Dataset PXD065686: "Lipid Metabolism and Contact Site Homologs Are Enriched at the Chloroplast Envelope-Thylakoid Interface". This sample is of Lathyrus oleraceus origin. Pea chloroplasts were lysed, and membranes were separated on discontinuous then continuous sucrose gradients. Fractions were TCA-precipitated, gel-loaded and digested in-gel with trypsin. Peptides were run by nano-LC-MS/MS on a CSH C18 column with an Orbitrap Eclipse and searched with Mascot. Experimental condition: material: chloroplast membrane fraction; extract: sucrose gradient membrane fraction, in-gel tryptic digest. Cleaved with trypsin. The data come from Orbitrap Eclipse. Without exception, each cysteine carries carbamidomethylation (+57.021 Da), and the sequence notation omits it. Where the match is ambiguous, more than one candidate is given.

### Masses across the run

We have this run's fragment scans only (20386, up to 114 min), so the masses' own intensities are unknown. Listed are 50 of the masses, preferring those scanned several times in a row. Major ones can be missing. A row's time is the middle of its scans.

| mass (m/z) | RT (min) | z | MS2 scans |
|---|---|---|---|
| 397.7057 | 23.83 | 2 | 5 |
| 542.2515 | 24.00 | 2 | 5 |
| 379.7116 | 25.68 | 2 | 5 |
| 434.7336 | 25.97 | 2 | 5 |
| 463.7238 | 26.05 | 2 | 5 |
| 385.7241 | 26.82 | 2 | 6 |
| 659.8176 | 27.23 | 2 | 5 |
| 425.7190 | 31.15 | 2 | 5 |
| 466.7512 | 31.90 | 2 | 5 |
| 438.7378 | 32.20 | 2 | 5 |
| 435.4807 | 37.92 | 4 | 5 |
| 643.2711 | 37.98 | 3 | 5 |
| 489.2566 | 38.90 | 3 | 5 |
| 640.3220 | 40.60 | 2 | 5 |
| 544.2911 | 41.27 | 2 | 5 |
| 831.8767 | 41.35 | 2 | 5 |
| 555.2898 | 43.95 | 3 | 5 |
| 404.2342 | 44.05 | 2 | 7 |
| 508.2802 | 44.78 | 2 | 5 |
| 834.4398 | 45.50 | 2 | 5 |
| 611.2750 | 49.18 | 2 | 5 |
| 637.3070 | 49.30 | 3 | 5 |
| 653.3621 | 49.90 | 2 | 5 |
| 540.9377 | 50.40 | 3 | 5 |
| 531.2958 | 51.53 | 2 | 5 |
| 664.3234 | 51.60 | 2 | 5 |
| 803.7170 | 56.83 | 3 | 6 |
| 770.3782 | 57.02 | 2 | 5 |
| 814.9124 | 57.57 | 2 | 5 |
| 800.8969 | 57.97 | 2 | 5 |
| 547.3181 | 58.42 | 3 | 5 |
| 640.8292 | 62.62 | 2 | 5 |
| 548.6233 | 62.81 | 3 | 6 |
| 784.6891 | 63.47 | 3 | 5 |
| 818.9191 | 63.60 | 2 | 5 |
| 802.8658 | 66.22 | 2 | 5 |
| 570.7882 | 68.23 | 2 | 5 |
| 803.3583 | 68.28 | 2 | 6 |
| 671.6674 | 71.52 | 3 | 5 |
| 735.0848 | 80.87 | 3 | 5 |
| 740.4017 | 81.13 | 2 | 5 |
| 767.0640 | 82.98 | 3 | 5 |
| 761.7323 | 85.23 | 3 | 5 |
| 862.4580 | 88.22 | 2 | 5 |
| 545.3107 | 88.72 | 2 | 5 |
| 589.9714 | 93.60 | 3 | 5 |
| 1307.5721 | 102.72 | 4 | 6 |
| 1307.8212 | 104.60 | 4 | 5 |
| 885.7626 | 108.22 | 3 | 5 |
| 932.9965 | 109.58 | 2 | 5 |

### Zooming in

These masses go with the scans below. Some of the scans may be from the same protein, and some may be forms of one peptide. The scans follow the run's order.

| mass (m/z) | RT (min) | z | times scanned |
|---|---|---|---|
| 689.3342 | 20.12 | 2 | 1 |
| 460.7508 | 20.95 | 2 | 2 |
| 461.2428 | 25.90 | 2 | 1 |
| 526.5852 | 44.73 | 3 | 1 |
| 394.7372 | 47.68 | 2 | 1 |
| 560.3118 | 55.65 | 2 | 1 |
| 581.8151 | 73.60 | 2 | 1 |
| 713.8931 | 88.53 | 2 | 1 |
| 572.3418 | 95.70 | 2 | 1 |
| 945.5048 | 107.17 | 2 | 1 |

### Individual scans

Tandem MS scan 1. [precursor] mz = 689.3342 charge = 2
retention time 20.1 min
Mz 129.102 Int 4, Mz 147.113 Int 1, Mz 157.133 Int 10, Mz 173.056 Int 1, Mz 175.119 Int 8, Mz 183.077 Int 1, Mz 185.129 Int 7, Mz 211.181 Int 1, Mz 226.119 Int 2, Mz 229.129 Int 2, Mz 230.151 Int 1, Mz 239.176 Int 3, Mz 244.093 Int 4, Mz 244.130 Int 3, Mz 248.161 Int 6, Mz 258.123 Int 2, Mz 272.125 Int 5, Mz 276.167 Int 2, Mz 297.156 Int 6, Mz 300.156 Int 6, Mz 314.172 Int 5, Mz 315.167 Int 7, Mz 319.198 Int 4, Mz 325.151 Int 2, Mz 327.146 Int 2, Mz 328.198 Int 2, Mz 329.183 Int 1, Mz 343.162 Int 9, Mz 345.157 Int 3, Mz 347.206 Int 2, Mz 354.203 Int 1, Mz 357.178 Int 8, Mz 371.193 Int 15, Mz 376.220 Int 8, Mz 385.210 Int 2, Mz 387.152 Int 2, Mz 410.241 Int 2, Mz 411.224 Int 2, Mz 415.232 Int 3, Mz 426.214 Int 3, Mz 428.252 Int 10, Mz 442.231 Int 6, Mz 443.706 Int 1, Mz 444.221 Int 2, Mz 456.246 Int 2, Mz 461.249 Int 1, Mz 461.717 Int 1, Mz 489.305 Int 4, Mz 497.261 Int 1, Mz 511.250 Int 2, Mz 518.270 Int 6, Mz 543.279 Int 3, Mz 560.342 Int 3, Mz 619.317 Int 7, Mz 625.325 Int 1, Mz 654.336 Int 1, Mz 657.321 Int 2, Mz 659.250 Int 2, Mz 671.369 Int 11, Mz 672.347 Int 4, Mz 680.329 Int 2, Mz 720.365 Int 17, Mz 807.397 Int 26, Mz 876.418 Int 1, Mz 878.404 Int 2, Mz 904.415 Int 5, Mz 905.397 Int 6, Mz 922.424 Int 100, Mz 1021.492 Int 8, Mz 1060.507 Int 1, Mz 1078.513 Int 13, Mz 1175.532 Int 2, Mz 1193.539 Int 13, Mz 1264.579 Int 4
Putative IDs: unknown

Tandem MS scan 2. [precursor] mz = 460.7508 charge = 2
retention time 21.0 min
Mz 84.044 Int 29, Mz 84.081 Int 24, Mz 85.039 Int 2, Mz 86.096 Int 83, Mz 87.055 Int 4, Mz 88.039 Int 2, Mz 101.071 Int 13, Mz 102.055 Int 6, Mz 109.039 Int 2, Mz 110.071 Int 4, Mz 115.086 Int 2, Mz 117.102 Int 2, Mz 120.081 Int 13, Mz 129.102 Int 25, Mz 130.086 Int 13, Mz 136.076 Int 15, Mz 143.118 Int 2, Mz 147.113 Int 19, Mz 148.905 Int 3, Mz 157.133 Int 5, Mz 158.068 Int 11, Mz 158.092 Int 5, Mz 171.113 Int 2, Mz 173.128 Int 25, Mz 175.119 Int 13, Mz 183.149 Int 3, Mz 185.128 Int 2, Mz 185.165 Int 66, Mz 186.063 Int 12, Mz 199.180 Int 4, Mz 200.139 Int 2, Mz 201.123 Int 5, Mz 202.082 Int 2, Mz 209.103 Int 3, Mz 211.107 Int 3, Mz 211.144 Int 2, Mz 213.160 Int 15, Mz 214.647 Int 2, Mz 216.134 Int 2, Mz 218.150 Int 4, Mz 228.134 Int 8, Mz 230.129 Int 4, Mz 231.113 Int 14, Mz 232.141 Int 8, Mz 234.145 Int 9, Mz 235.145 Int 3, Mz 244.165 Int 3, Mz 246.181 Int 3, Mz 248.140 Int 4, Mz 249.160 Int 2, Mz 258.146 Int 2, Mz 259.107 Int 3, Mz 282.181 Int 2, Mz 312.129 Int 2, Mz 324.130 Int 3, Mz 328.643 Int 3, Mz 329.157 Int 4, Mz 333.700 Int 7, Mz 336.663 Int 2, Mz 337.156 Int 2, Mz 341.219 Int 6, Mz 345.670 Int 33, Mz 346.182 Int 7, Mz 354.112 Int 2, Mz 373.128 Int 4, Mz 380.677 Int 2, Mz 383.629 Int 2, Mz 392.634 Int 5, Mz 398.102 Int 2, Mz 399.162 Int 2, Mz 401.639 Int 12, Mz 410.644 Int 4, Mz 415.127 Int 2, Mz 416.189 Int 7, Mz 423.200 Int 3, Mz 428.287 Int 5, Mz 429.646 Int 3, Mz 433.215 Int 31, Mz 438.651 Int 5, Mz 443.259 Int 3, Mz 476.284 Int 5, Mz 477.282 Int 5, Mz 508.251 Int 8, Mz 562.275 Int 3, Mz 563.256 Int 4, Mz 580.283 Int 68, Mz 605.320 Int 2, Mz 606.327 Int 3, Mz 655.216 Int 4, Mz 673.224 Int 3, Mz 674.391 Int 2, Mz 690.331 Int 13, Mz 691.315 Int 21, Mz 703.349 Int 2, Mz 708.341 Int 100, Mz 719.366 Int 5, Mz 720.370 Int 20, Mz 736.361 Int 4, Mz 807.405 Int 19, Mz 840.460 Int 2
Putative IDs:
  IVQFSNGR - confident
Source protein: Ethanolamine-phosphate cytidylyltransferase (KIW84_033847, A0A9D4XZ43)
Fragment matches: 175.119: y1+ | 232.141: y2+ | 346.182: y3+ | 433.215: y4+ | 580.283: y5+ | 708.341: y6+ | 807.405: y7+ | 213.160: b2+ | 341.219: b3+ | 158.092: y1-NH3+ | 329.157: y3-NH3+ | 416.189: y4-NH3+ | 562.275: y5-H2O+ | 563.256: y5-NH3+ | 690.331: y6-H2O+ | 691.315: y6-NH3+ | 345.670: y6-H2O++ | 185.165: a2+ | 200.139: int. VQ-CO | 202.082: int. SN | 228.134: int. VQ | 84.044: imm(Q-NH3) | 86.096: imm(L/I) | 87.055: imm(N) | 101.071: imm(Q) | 120.081: imm(F)

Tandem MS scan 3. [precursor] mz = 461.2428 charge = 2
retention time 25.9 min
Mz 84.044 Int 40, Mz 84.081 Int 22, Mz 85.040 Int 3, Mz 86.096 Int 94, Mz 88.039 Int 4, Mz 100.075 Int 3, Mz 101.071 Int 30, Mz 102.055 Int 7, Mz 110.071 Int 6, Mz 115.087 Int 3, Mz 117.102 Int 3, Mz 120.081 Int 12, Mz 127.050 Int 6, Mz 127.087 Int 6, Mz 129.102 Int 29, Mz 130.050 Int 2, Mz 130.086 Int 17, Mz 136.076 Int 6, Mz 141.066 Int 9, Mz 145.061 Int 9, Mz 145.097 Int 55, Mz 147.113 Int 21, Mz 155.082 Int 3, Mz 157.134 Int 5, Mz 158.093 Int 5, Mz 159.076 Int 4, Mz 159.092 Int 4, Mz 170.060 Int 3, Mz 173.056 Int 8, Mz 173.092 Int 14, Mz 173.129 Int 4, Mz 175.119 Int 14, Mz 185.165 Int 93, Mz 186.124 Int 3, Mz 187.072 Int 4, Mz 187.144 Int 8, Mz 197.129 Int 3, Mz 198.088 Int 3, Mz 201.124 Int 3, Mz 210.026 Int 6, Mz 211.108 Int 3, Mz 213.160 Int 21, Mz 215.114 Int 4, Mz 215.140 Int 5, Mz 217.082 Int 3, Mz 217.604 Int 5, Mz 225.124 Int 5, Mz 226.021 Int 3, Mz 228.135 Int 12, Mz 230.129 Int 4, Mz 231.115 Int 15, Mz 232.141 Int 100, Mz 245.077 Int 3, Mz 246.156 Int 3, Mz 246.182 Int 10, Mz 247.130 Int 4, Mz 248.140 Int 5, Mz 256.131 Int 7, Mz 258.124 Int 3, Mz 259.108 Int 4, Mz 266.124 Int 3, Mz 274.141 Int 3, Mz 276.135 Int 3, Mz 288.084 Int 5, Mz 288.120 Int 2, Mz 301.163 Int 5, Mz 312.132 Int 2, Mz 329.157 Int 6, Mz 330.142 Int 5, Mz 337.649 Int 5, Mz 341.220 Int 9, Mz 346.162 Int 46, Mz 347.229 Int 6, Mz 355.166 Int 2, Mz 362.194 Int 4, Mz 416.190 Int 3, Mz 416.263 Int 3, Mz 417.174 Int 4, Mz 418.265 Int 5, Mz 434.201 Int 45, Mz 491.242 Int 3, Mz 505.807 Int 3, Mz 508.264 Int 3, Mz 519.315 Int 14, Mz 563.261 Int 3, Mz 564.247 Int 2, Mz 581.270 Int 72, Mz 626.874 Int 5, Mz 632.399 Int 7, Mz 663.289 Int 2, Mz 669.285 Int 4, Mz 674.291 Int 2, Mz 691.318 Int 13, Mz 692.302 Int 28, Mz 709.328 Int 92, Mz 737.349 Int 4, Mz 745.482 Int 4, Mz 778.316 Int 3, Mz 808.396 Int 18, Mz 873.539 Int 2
Relative to scan 2, this peptide measures about 0.98 Da heavier. Recurring here: scan 2's b2+, b3+, y1+ and y2+. Moved by the same mass: scan 2's y4+ to 434.201, y5+ to 581.270, y6+ to 709.328, y7+ to 808.396.
Putative IDs:
  IVQFSN[+0.9840]GR - confident
Source protein: Ethanolamine-phosphate cytidylyltransferase (KIW84_033847, A0A9D4XZ43)
Fragment matches: 175.119: y1+ | 232.141: y2+ | 434.201: y4+ | 217.604: y4++ | 581.270: y5+ | 709.328: y6+ | 355.166: y6++ | 808.396: y7+ | 213.160: b2+ | 341.220: b3+ | 158.093: y1-NH3+ | 215.114: y2-NH3+ | 329.157: y3-H2O+ | 330.142: y3-NH3+ | 416.190: y4-H2O+ | 417.174: y4-NH3+ | 563.261: y5-H2O+ | 564.247: y5-NH3+ | 691.318: y6-H2O+ | 692.302: y6-NH3+ | 346.162: y6-H2O++ | 185.165: a2+ | 145.061: int. N[+0.9840]G-CO | 173.056: int. N[+0.9840]G | 228.135: int. VQ | 248.140: int. QF-CO | 276.135: int. QF | 84.044: imm(Q-NH3) | 86.096: imm(L/I) | 101.071: imm(Q) | 120.081: imm(F)

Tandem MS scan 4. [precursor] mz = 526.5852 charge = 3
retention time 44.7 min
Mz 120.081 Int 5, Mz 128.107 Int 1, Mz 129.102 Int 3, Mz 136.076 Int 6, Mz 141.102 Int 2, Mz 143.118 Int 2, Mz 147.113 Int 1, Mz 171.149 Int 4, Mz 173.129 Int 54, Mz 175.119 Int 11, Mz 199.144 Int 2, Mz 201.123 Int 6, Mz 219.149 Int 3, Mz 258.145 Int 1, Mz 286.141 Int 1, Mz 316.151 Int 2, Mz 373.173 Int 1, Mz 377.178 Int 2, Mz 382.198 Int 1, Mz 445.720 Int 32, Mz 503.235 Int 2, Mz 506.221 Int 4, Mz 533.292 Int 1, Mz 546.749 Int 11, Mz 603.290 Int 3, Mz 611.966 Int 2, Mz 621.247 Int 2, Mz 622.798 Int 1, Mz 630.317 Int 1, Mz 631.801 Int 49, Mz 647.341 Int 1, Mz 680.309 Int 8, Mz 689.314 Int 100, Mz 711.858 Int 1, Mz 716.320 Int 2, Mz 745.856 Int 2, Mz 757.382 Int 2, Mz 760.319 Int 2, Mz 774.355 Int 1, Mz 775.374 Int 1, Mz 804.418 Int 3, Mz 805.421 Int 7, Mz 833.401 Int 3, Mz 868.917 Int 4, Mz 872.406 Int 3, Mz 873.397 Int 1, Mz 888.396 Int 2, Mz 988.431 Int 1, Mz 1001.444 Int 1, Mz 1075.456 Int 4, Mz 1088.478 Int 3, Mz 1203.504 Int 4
Putative IDs:
  SLDGISDIRDESDR - confident
Source protein: DNA gyrase subunit A, chloroplastic/mitochondrial (KIW84_061240, A0A9D4W3W8)
Fragment matches: 175.119: y1+ | 377.178: y3+ | 506.221: y4+ | 621.247: y5+ | 445.720: y7++ | 503.235: y8++ | 546.749: y9++ | 603.290: y10++ | 631.801: y11++ | 689.314: y12++ | 745.856: y13++ | 201.123: b2+ | 316.151: b3+ | 373.173: b4+ | 760.319: y6-NH3+ | 988.431: y8-NH3+ | 1075.456: y9-NH3+ | 622.798: y11-H2O++ | 680.309: y12-H2O++ | 173.129: a2+ | 258.145: int. GIS | 286.141: int. LDG

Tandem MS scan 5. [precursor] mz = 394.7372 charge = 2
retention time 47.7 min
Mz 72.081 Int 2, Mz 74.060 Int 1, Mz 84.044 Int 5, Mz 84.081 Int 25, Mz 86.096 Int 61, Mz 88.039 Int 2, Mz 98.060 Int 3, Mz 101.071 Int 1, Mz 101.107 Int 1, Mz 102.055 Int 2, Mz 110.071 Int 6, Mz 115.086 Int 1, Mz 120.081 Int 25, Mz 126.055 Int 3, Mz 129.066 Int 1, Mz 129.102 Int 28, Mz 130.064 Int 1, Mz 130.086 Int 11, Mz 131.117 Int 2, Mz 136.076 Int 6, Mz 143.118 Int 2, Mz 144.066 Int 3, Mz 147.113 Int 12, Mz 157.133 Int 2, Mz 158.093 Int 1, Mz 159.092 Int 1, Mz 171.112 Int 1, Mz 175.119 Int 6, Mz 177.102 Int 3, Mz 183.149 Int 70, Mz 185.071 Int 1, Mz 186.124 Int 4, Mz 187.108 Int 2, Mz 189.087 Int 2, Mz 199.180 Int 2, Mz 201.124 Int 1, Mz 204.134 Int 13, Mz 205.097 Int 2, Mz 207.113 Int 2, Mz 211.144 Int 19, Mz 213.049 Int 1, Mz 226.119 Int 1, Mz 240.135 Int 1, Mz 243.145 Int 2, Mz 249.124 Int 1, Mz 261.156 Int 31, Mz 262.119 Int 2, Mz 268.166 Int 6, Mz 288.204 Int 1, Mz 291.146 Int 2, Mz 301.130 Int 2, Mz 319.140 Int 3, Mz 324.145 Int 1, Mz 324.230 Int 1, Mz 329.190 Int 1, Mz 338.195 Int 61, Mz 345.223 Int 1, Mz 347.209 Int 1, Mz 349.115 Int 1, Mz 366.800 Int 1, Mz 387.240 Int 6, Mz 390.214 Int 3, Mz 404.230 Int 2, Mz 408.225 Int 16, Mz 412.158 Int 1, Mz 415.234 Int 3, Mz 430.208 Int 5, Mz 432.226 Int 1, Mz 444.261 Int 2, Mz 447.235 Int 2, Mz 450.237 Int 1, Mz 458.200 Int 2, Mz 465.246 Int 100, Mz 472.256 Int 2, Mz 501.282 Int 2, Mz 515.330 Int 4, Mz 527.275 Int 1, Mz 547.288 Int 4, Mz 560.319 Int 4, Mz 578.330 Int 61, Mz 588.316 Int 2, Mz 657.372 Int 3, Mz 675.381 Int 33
Putative IDs:
  LPIGFGGK - confident
Source protein: Septum site-determining protein minD chloroplastic (KIW84_012691, A0A9D5GWZ4)
Fragment matches: 147.113: y1+ | 204.134: y2+ | 261.156: y3+ | 408.225: y4+ | 465.246: y5+ | 578.330: y6+ | 675.381: y7+ | 338.195: y7++ | 211.144: b2+ | 324.230: b3+ | 129.102: y1-H2O+ | 130.086: y1-NH3+ | 186.124: y2-H2O+ | 187.108: y2-NH3+ | 243.145: y3-H2O+ | 390.214: y4-H2O+ | 183.149: a2+ | 143.118: int. IG-CO | 171.112: int. IG | 177.102: int. GF-CO | 205.097: int. GF | 262.119: int. GFG | 268.166: int. PIG | 319.140: int. GFGG | 415.234: int. PIGF | 472.256: int. PIGFG | 84.081: imm(K-NH3) | 86.096: imm(L/I) | 101.107: imm(K) | 120.081: imm(F)

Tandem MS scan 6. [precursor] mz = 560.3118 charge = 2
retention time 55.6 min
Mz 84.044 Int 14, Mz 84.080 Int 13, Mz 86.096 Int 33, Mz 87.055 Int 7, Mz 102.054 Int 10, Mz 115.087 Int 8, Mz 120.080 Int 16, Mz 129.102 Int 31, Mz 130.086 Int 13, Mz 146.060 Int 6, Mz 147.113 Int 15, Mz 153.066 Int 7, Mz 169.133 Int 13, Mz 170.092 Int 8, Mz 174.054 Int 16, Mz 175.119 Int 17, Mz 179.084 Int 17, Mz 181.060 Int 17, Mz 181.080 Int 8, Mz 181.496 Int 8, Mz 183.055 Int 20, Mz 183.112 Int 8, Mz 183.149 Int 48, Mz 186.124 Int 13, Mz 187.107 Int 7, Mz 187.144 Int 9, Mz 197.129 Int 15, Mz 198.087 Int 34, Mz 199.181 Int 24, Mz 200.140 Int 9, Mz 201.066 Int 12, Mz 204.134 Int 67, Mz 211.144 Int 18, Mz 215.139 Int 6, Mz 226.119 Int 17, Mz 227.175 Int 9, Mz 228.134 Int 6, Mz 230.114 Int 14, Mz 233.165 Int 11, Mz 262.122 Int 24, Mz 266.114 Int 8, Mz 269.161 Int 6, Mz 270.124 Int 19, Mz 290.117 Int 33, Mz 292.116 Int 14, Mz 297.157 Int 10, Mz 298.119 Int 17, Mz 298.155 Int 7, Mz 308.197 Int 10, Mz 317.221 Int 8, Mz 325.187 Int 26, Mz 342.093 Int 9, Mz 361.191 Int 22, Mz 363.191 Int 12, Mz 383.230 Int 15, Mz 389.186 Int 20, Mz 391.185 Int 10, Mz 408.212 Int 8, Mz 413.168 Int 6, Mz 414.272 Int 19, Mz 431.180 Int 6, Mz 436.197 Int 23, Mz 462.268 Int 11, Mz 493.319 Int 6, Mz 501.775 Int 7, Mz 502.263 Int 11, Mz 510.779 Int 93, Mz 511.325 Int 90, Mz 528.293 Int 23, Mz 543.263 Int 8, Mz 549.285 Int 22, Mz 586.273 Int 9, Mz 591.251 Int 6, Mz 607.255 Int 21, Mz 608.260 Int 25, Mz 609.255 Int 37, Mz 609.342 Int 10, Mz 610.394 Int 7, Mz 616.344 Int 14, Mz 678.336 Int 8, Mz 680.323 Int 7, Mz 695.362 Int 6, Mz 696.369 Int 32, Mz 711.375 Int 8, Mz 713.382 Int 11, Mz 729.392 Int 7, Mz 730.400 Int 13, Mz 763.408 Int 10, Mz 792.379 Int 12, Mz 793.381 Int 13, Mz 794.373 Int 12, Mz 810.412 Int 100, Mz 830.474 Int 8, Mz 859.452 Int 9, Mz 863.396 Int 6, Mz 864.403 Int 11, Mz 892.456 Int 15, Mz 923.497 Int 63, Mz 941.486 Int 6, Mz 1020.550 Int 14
Putative IDs:
  VPLNSFSSIR - confident
Source protein: DNA gyrase subunit A, chloroplastic/mitochondrial (KIW84_061240, A0A9D4W3W8)
Fragment matches: 175.119: y1+ | 462.268: y4+ | 609.342: y5+ | 696.369: y6+ | 810.412: y7+ | 923.497: y8+ | 1020.550: y9+ | 510.779: y9++ | 197.129: b2+ | 793.381: y7-NH3+ | 501.775: y9-H2O++ | 502.263: y9-NH3++ | 169.133: a2+ | 325.187: int. PLN | 86.096: imm(L/I) | 87.055: imm(N) | 120.080: imm(F)

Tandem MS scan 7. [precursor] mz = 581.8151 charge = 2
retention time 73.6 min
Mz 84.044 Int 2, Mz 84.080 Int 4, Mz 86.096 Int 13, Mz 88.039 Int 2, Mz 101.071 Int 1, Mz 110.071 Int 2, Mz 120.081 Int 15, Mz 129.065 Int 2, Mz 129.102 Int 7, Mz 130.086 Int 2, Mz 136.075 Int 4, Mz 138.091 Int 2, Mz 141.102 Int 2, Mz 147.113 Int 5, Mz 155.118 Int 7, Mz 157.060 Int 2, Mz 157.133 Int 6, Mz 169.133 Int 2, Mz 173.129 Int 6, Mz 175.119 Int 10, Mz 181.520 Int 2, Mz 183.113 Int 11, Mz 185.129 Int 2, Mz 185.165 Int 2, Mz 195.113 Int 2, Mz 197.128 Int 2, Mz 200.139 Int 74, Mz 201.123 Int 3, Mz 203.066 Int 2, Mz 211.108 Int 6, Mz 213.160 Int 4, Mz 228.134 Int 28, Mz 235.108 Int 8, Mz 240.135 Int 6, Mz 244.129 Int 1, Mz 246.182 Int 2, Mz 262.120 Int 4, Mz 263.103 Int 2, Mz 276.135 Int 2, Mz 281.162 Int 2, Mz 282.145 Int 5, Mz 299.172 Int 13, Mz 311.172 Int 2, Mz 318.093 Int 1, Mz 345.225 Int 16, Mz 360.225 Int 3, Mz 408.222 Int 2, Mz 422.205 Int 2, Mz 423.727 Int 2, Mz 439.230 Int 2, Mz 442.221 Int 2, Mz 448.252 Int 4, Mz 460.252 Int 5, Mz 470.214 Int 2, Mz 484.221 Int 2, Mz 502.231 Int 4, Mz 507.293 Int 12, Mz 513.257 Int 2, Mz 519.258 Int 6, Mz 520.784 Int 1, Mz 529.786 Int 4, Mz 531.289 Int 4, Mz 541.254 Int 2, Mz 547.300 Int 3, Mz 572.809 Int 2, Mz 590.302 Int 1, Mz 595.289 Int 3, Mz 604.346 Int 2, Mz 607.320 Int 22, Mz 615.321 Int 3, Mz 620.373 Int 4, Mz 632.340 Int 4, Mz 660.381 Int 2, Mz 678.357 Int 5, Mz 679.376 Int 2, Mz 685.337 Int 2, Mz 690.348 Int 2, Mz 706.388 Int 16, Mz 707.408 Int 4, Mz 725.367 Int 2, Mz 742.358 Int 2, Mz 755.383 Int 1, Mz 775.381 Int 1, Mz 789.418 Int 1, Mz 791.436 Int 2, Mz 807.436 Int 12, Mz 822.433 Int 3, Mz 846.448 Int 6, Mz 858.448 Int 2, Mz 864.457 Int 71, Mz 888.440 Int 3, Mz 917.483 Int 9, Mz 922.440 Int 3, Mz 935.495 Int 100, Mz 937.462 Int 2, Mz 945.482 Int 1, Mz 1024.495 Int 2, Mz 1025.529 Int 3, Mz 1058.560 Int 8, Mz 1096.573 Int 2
Putative IDs:
  NLAGTVFDAVR - confident
Source protein: 3'(2'),5'-bisphosphate nucleotidase (KIW84_015542, A0A9D5BRF8)
Fragment matches: 175.119: y1+ | 345.225: y3+ | 460.252: y4+ | 607.320: y5+ | 706.388: y6+ | 807.436: y7+ | 864.457: y8+ | 935.495: y9+ | 228.134: b2+ | 299.172: b3+ | 789.418: y7-H2O+ | 846.448: y8-H2O+ | 423.727: y8-H2O++ | 917.483: y9-H2O+ | 211.108: b2-NH3+ | 281.162: b3-H2O+ | 282.145: b3-NH3+ | 439.230: b5-H2O+ | 200.139: a2+ | 572.809: prec-H2O++ | 101.071: int. AG-CO | 129.065: int. AG | 157.133: int. LA-CO | 173.129: int. TV-CO | 183.113: int. TV-H2O | 185.129: int. LA | 201.123: int. TV | 235.108: int. FD-CO | 263.103: int. FD | 86.096: imm(L/I) | 88.039: imm(D) | 120.081: imm(F)

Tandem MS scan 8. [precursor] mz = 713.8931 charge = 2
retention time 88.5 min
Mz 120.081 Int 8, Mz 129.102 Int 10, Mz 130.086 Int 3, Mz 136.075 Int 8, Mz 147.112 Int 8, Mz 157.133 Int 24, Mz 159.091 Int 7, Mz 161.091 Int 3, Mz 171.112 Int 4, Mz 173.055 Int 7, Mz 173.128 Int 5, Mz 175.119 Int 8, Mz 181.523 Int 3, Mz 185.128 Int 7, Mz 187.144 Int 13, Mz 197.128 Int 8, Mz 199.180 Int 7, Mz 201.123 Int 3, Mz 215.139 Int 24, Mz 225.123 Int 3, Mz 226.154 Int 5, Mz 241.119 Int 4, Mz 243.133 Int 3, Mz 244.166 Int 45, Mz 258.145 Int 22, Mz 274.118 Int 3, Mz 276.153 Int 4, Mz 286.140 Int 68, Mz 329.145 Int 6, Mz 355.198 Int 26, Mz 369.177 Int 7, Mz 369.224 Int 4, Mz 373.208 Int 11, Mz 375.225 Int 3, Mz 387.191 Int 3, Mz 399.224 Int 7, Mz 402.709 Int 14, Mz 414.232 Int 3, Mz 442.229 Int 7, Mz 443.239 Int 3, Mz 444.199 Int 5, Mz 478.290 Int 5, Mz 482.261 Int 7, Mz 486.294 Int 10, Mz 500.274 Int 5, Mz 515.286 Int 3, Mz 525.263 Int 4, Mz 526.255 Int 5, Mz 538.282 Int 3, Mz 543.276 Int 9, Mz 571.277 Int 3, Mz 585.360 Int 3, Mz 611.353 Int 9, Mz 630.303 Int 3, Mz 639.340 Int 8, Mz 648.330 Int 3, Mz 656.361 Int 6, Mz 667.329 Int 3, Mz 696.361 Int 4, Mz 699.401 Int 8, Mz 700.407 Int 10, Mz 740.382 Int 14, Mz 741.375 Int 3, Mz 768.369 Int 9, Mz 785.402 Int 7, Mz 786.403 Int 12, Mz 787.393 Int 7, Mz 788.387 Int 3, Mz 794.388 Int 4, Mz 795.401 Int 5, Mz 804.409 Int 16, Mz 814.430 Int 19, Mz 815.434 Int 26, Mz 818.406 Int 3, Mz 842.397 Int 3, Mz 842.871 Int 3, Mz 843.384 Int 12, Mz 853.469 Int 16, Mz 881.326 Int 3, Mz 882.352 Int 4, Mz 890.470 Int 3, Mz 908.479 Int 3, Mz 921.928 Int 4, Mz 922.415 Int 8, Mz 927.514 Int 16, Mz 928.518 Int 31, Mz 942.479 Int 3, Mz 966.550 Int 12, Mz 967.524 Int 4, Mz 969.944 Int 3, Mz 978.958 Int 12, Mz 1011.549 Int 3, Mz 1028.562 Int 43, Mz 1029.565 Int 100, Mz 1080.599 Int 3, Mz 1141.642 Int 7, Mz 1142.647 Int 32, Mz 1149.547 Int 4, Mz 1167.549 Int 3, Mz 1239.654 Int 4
Putative IDs:
  ISEGIDNVLLPEK - fairly confident
Source protein: Chorein N-terminal domain-containing protein (KIW84_073564, A0A9D4VPU8)
Fragment matches: 147.112: y1+ | 276.153: y2+ | 373.208: y3+ | 486.294: y4+ | 927.514: y8+ | 201.123: b2+ | 387.191: b4+ | 500.274: b5+ | 129.102: y1-H2O+ | 130.086: y1-NH3+ | 258.145: y2-H2O+ | 355.198: y3-H2O+ | 1080.599: y10-NH3+ | 369.177: b4-H2O+ | 482.261: b5-H2O+ | 173.128: a2+

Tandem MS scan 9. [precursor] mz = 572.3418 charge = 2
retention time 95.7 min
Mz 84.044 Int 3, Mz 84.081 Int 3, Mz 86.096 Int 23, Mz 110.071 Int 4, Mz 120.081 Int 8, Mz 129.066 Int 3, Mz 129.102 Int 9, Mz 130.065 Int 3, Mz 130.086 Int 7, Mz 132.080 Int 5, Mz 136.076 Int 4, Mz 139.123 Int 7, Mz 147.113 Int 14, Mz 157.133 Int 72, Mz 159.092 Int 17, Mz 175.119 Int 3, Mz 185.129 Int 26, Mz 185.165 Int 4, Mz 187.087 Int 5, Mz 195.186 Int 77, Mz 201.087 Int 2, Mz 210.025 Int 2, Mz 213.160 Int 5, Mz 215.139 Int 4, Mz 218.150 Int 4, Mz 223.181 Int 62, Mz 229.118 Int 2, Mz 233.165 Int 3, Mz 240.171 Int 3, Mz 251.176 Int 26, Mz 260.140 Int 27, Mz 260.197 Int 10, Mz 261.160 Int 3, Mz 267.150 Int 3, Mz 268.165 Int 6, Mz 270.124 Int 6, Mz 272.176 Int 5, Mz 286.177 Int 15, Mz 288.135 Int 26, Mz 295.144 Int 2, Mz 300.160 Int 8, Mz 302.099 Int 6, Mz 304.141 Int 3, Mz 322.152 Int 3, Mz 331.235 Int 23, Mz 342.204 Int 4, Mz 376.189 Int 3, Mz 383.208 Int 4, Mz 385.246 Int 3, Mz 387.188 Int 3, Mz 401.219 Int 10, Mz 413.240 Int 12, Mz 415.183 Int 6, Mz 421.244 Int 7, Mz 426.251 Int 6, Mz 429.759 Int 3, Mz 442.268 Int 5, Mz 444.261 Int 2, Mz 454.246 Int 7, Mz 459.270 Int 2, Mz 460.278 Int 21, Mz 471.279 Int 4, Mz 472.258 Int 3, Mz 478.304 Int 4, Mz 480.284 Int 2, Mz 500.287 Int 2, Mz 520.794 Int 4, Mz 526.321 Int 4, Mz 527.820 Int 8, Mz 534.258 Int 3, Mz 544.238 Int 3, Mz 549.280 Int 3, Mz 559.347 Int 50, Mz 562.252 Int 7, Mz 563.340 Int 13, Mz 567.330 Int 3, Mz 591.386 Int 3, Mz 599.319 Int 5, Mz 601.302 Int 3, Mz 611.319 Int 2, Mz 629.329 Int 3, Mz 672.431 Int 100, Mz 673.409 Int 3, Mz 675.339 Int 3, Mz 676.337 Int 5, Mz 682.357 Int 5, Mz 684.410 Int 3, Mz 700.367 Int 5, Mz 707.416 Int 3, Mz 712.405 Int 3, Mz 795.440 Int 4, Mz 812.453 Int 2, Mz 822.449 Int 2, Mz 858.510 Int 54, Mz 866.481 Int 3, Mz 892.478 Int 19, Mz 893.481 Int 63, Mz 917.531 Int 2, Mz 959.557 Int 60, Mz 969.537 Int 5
Putative IDs:
  ALTWLVEALK - confident
Source protein: Septum site-determining protein minD chloroplastic (KIW84_012691, A0A9D5GWZ4)
Fragment matches: 147.113: y1+ | 260.197: y2+ | 331.235: y3+ | 460.278: y4+ | 559.347: y5+ | 672.431: y6+ | 858.510: y7+ | 429.759: y7++ | 959.557: y8+ | 480.284: y8++ | 185.129: b2+ | 286.177: b3+ | 472.258: b4+ | 684.410: b6+ | 129.102: y1-H2O+ | 130.086: y1-NH3+ | 442.268: y4-H2O+ | 421.244: y7-NH3++ | 471.279: y8-H2O++ | 527.820: y9-H2O++ | 268.165: b3-H2O+ | 454.246: b4-H2O+ | 567.330: b5-H2O+ | 795.440: b7-H2O+ | 866.481: b8-H2O+ | 157.133: a2+ | 444.261: a4+ | 563.340: prec-H2O++ | 185.165: int. LV-CO | 201.087: int. EA | 213.160: int. LV | 215.139: int. LT | 229.118: int. VE | 260.140: int. TW-CO | 270.124: int. TW-H2O | 288.135: int. TW | 342.204: int. LVE | 383.208: int. LTW-H2O | 401.219: int. LTW | 413.240: int. LVEA | 500.287: int. TWLV | 84.044: imm(E-H2O) | 84.081: imm(K-NH3) | 86.096: imm(L/I) | 159.092: imm(W)

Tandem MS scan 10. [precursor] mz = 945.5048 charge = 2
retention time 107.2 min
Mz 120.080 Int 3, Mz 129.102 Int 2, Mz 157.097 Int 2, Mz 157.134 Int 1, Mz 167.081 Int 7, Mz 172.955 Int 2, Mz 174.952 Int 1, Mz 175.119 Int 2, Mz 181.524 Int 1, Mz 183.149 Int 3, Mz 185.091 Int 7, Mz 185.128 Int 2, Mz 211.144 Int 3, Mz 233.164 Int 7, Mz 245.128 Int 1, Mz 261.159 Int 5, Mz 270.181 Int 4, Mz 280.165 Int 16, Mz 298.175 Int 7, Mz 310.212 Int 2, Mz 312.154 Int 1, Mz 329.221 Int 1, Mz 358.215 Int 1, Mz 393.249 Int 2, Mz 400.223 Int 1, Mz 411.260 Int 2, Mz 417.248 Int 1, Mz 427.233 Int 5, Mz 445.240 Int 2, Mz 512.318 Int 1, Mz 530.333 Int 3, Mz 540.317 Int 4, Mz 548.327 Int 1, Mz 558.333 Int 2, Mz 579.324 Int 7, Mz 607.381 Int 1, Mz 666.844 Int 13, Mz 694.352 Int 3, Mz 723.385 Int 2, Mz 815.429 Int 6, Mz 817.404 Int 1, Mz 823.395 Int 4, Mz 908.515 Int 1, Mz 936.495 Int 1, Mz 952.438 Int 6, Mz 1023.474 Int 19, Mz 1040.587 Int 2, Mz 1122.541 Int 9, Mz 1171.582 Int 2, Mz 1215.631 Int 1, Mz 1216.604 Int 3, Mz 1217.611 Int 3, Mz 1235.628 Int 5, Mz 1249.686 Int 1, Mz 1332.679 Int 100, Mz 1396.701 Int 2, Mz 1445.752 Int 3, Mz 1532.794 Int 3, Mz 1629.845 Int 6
Putative IDs:
  LFPSIPLVAEEDSAFVR - confident
Source protein: 3'(2'),5'-bisphosphate nucleotidase (KIW84_015542, A0A9D5BRF8)
Fragment matches: 175.119: y1+ | 579.324: y5+ | 694.352: y6+ | 823.395: y7+ | 952.438: y8+ | 1023.474: y9+ | 1122.541: y10+ | 1235.628: y11+ | 1332.679: y12+ | 666.844: y12++ | 1445.752: y13+ | 723.385: y13++ | 1532.794: y14+ | 1629.845: y15+ | 815.429: y15++ | 261.159: b2+ | 358.215: b3+ | 445.240: b4+ | 558.333: b5+ | 1217.611: y11-H2O+ | 427.233: b4-H2O+ | 540.317: b5-H2O+ | 233.164: a2+ | 417.248: a4+ | 530.333: a5+ | 936.495: prec-H2O++ | 157.097: int. PS-CO | 167.081: int. PS-H2O | 183.149: int. IP-CO | 185.091: int. PS | 211.144: int. IP | 245.128: int. FP | 280.165: int. PSI-H2O | 298.175: int. PSI | 310.212: int. PLV | 411.260: int. SIPL | 607.381: int. PSIPLV | 120.080: imm(F)

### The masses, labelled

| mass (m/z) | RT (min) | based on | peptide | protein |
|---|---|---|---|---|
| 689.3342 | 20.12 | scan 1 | unassigned | - |
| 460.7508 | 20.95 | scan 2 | IVQFSNGR | Ethanolamine-phosphate cytidylyltransferase (A0A9D4XZ43) |
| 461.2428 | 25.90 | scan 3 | IVQFSN[+0.9840]GR | Ethanolamine-phosphate cytidylyltransferase (A0A9D4XZ43) |
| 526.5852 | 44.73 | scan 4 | SLDGISDIRDESDR | DNA gyrase subunit A, chloroplastic/mitochondrial (A0A9D4W3W8) |
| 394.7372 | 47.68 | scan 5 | LPIGFGGK | Septum site-determining protein minD chloroplastic (A0A9D5GWZ4) |
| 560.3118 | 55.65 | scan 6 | VPLNSFSSIR | DNA gyrase subunit A, chloroplastic/mitochondrial (A0A9D4W3W8) |
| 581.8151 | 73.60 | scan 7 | NLAGTVFDAVR | 3'(2'),5'-bisphosphate nucleotidase (A0A9D5BRF8) |
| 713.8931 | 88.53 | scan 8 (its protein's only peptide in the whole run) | ISEGIDNVLLPEK | Chorein N-terminal domain-containing protein (A0A9D4VPU8) (rests on one peptide) |
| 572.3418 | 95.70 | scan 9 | ALTWLVEALK | Septum site-determining protein minD chloroplastic (A0A9D5GWZ4) |
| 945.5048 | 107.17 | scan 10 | LFPSIPLVAEEDSAFVR | 3'(2'),5'-bisphosphate nucleotidase (A0A9D5BRF8) |

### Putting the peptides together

- Scans 4 and 6: 2 peptides of DNA gyrase subunit A, chloroplastic/mitochondrial (KIW84_061240, A0A9D4W3W8). These scans cover residues 377-390 and 717-726 of its 942 residues.
- Scans 5 and 9: 2 peptides of Septum site-determining protein minD chloroplastic (KIW84_012691, A0A9D5GWZ4). These scans cover residues 151-168 of its 337 residues.
- Scans 7 and 10: 2 peptides of 3'(2'),5'-bisphosphate nucleotidase (KIW84_015542, A0A9D5BRF8). These scans cover residues 108-124 and 127-137 of its 411 residues.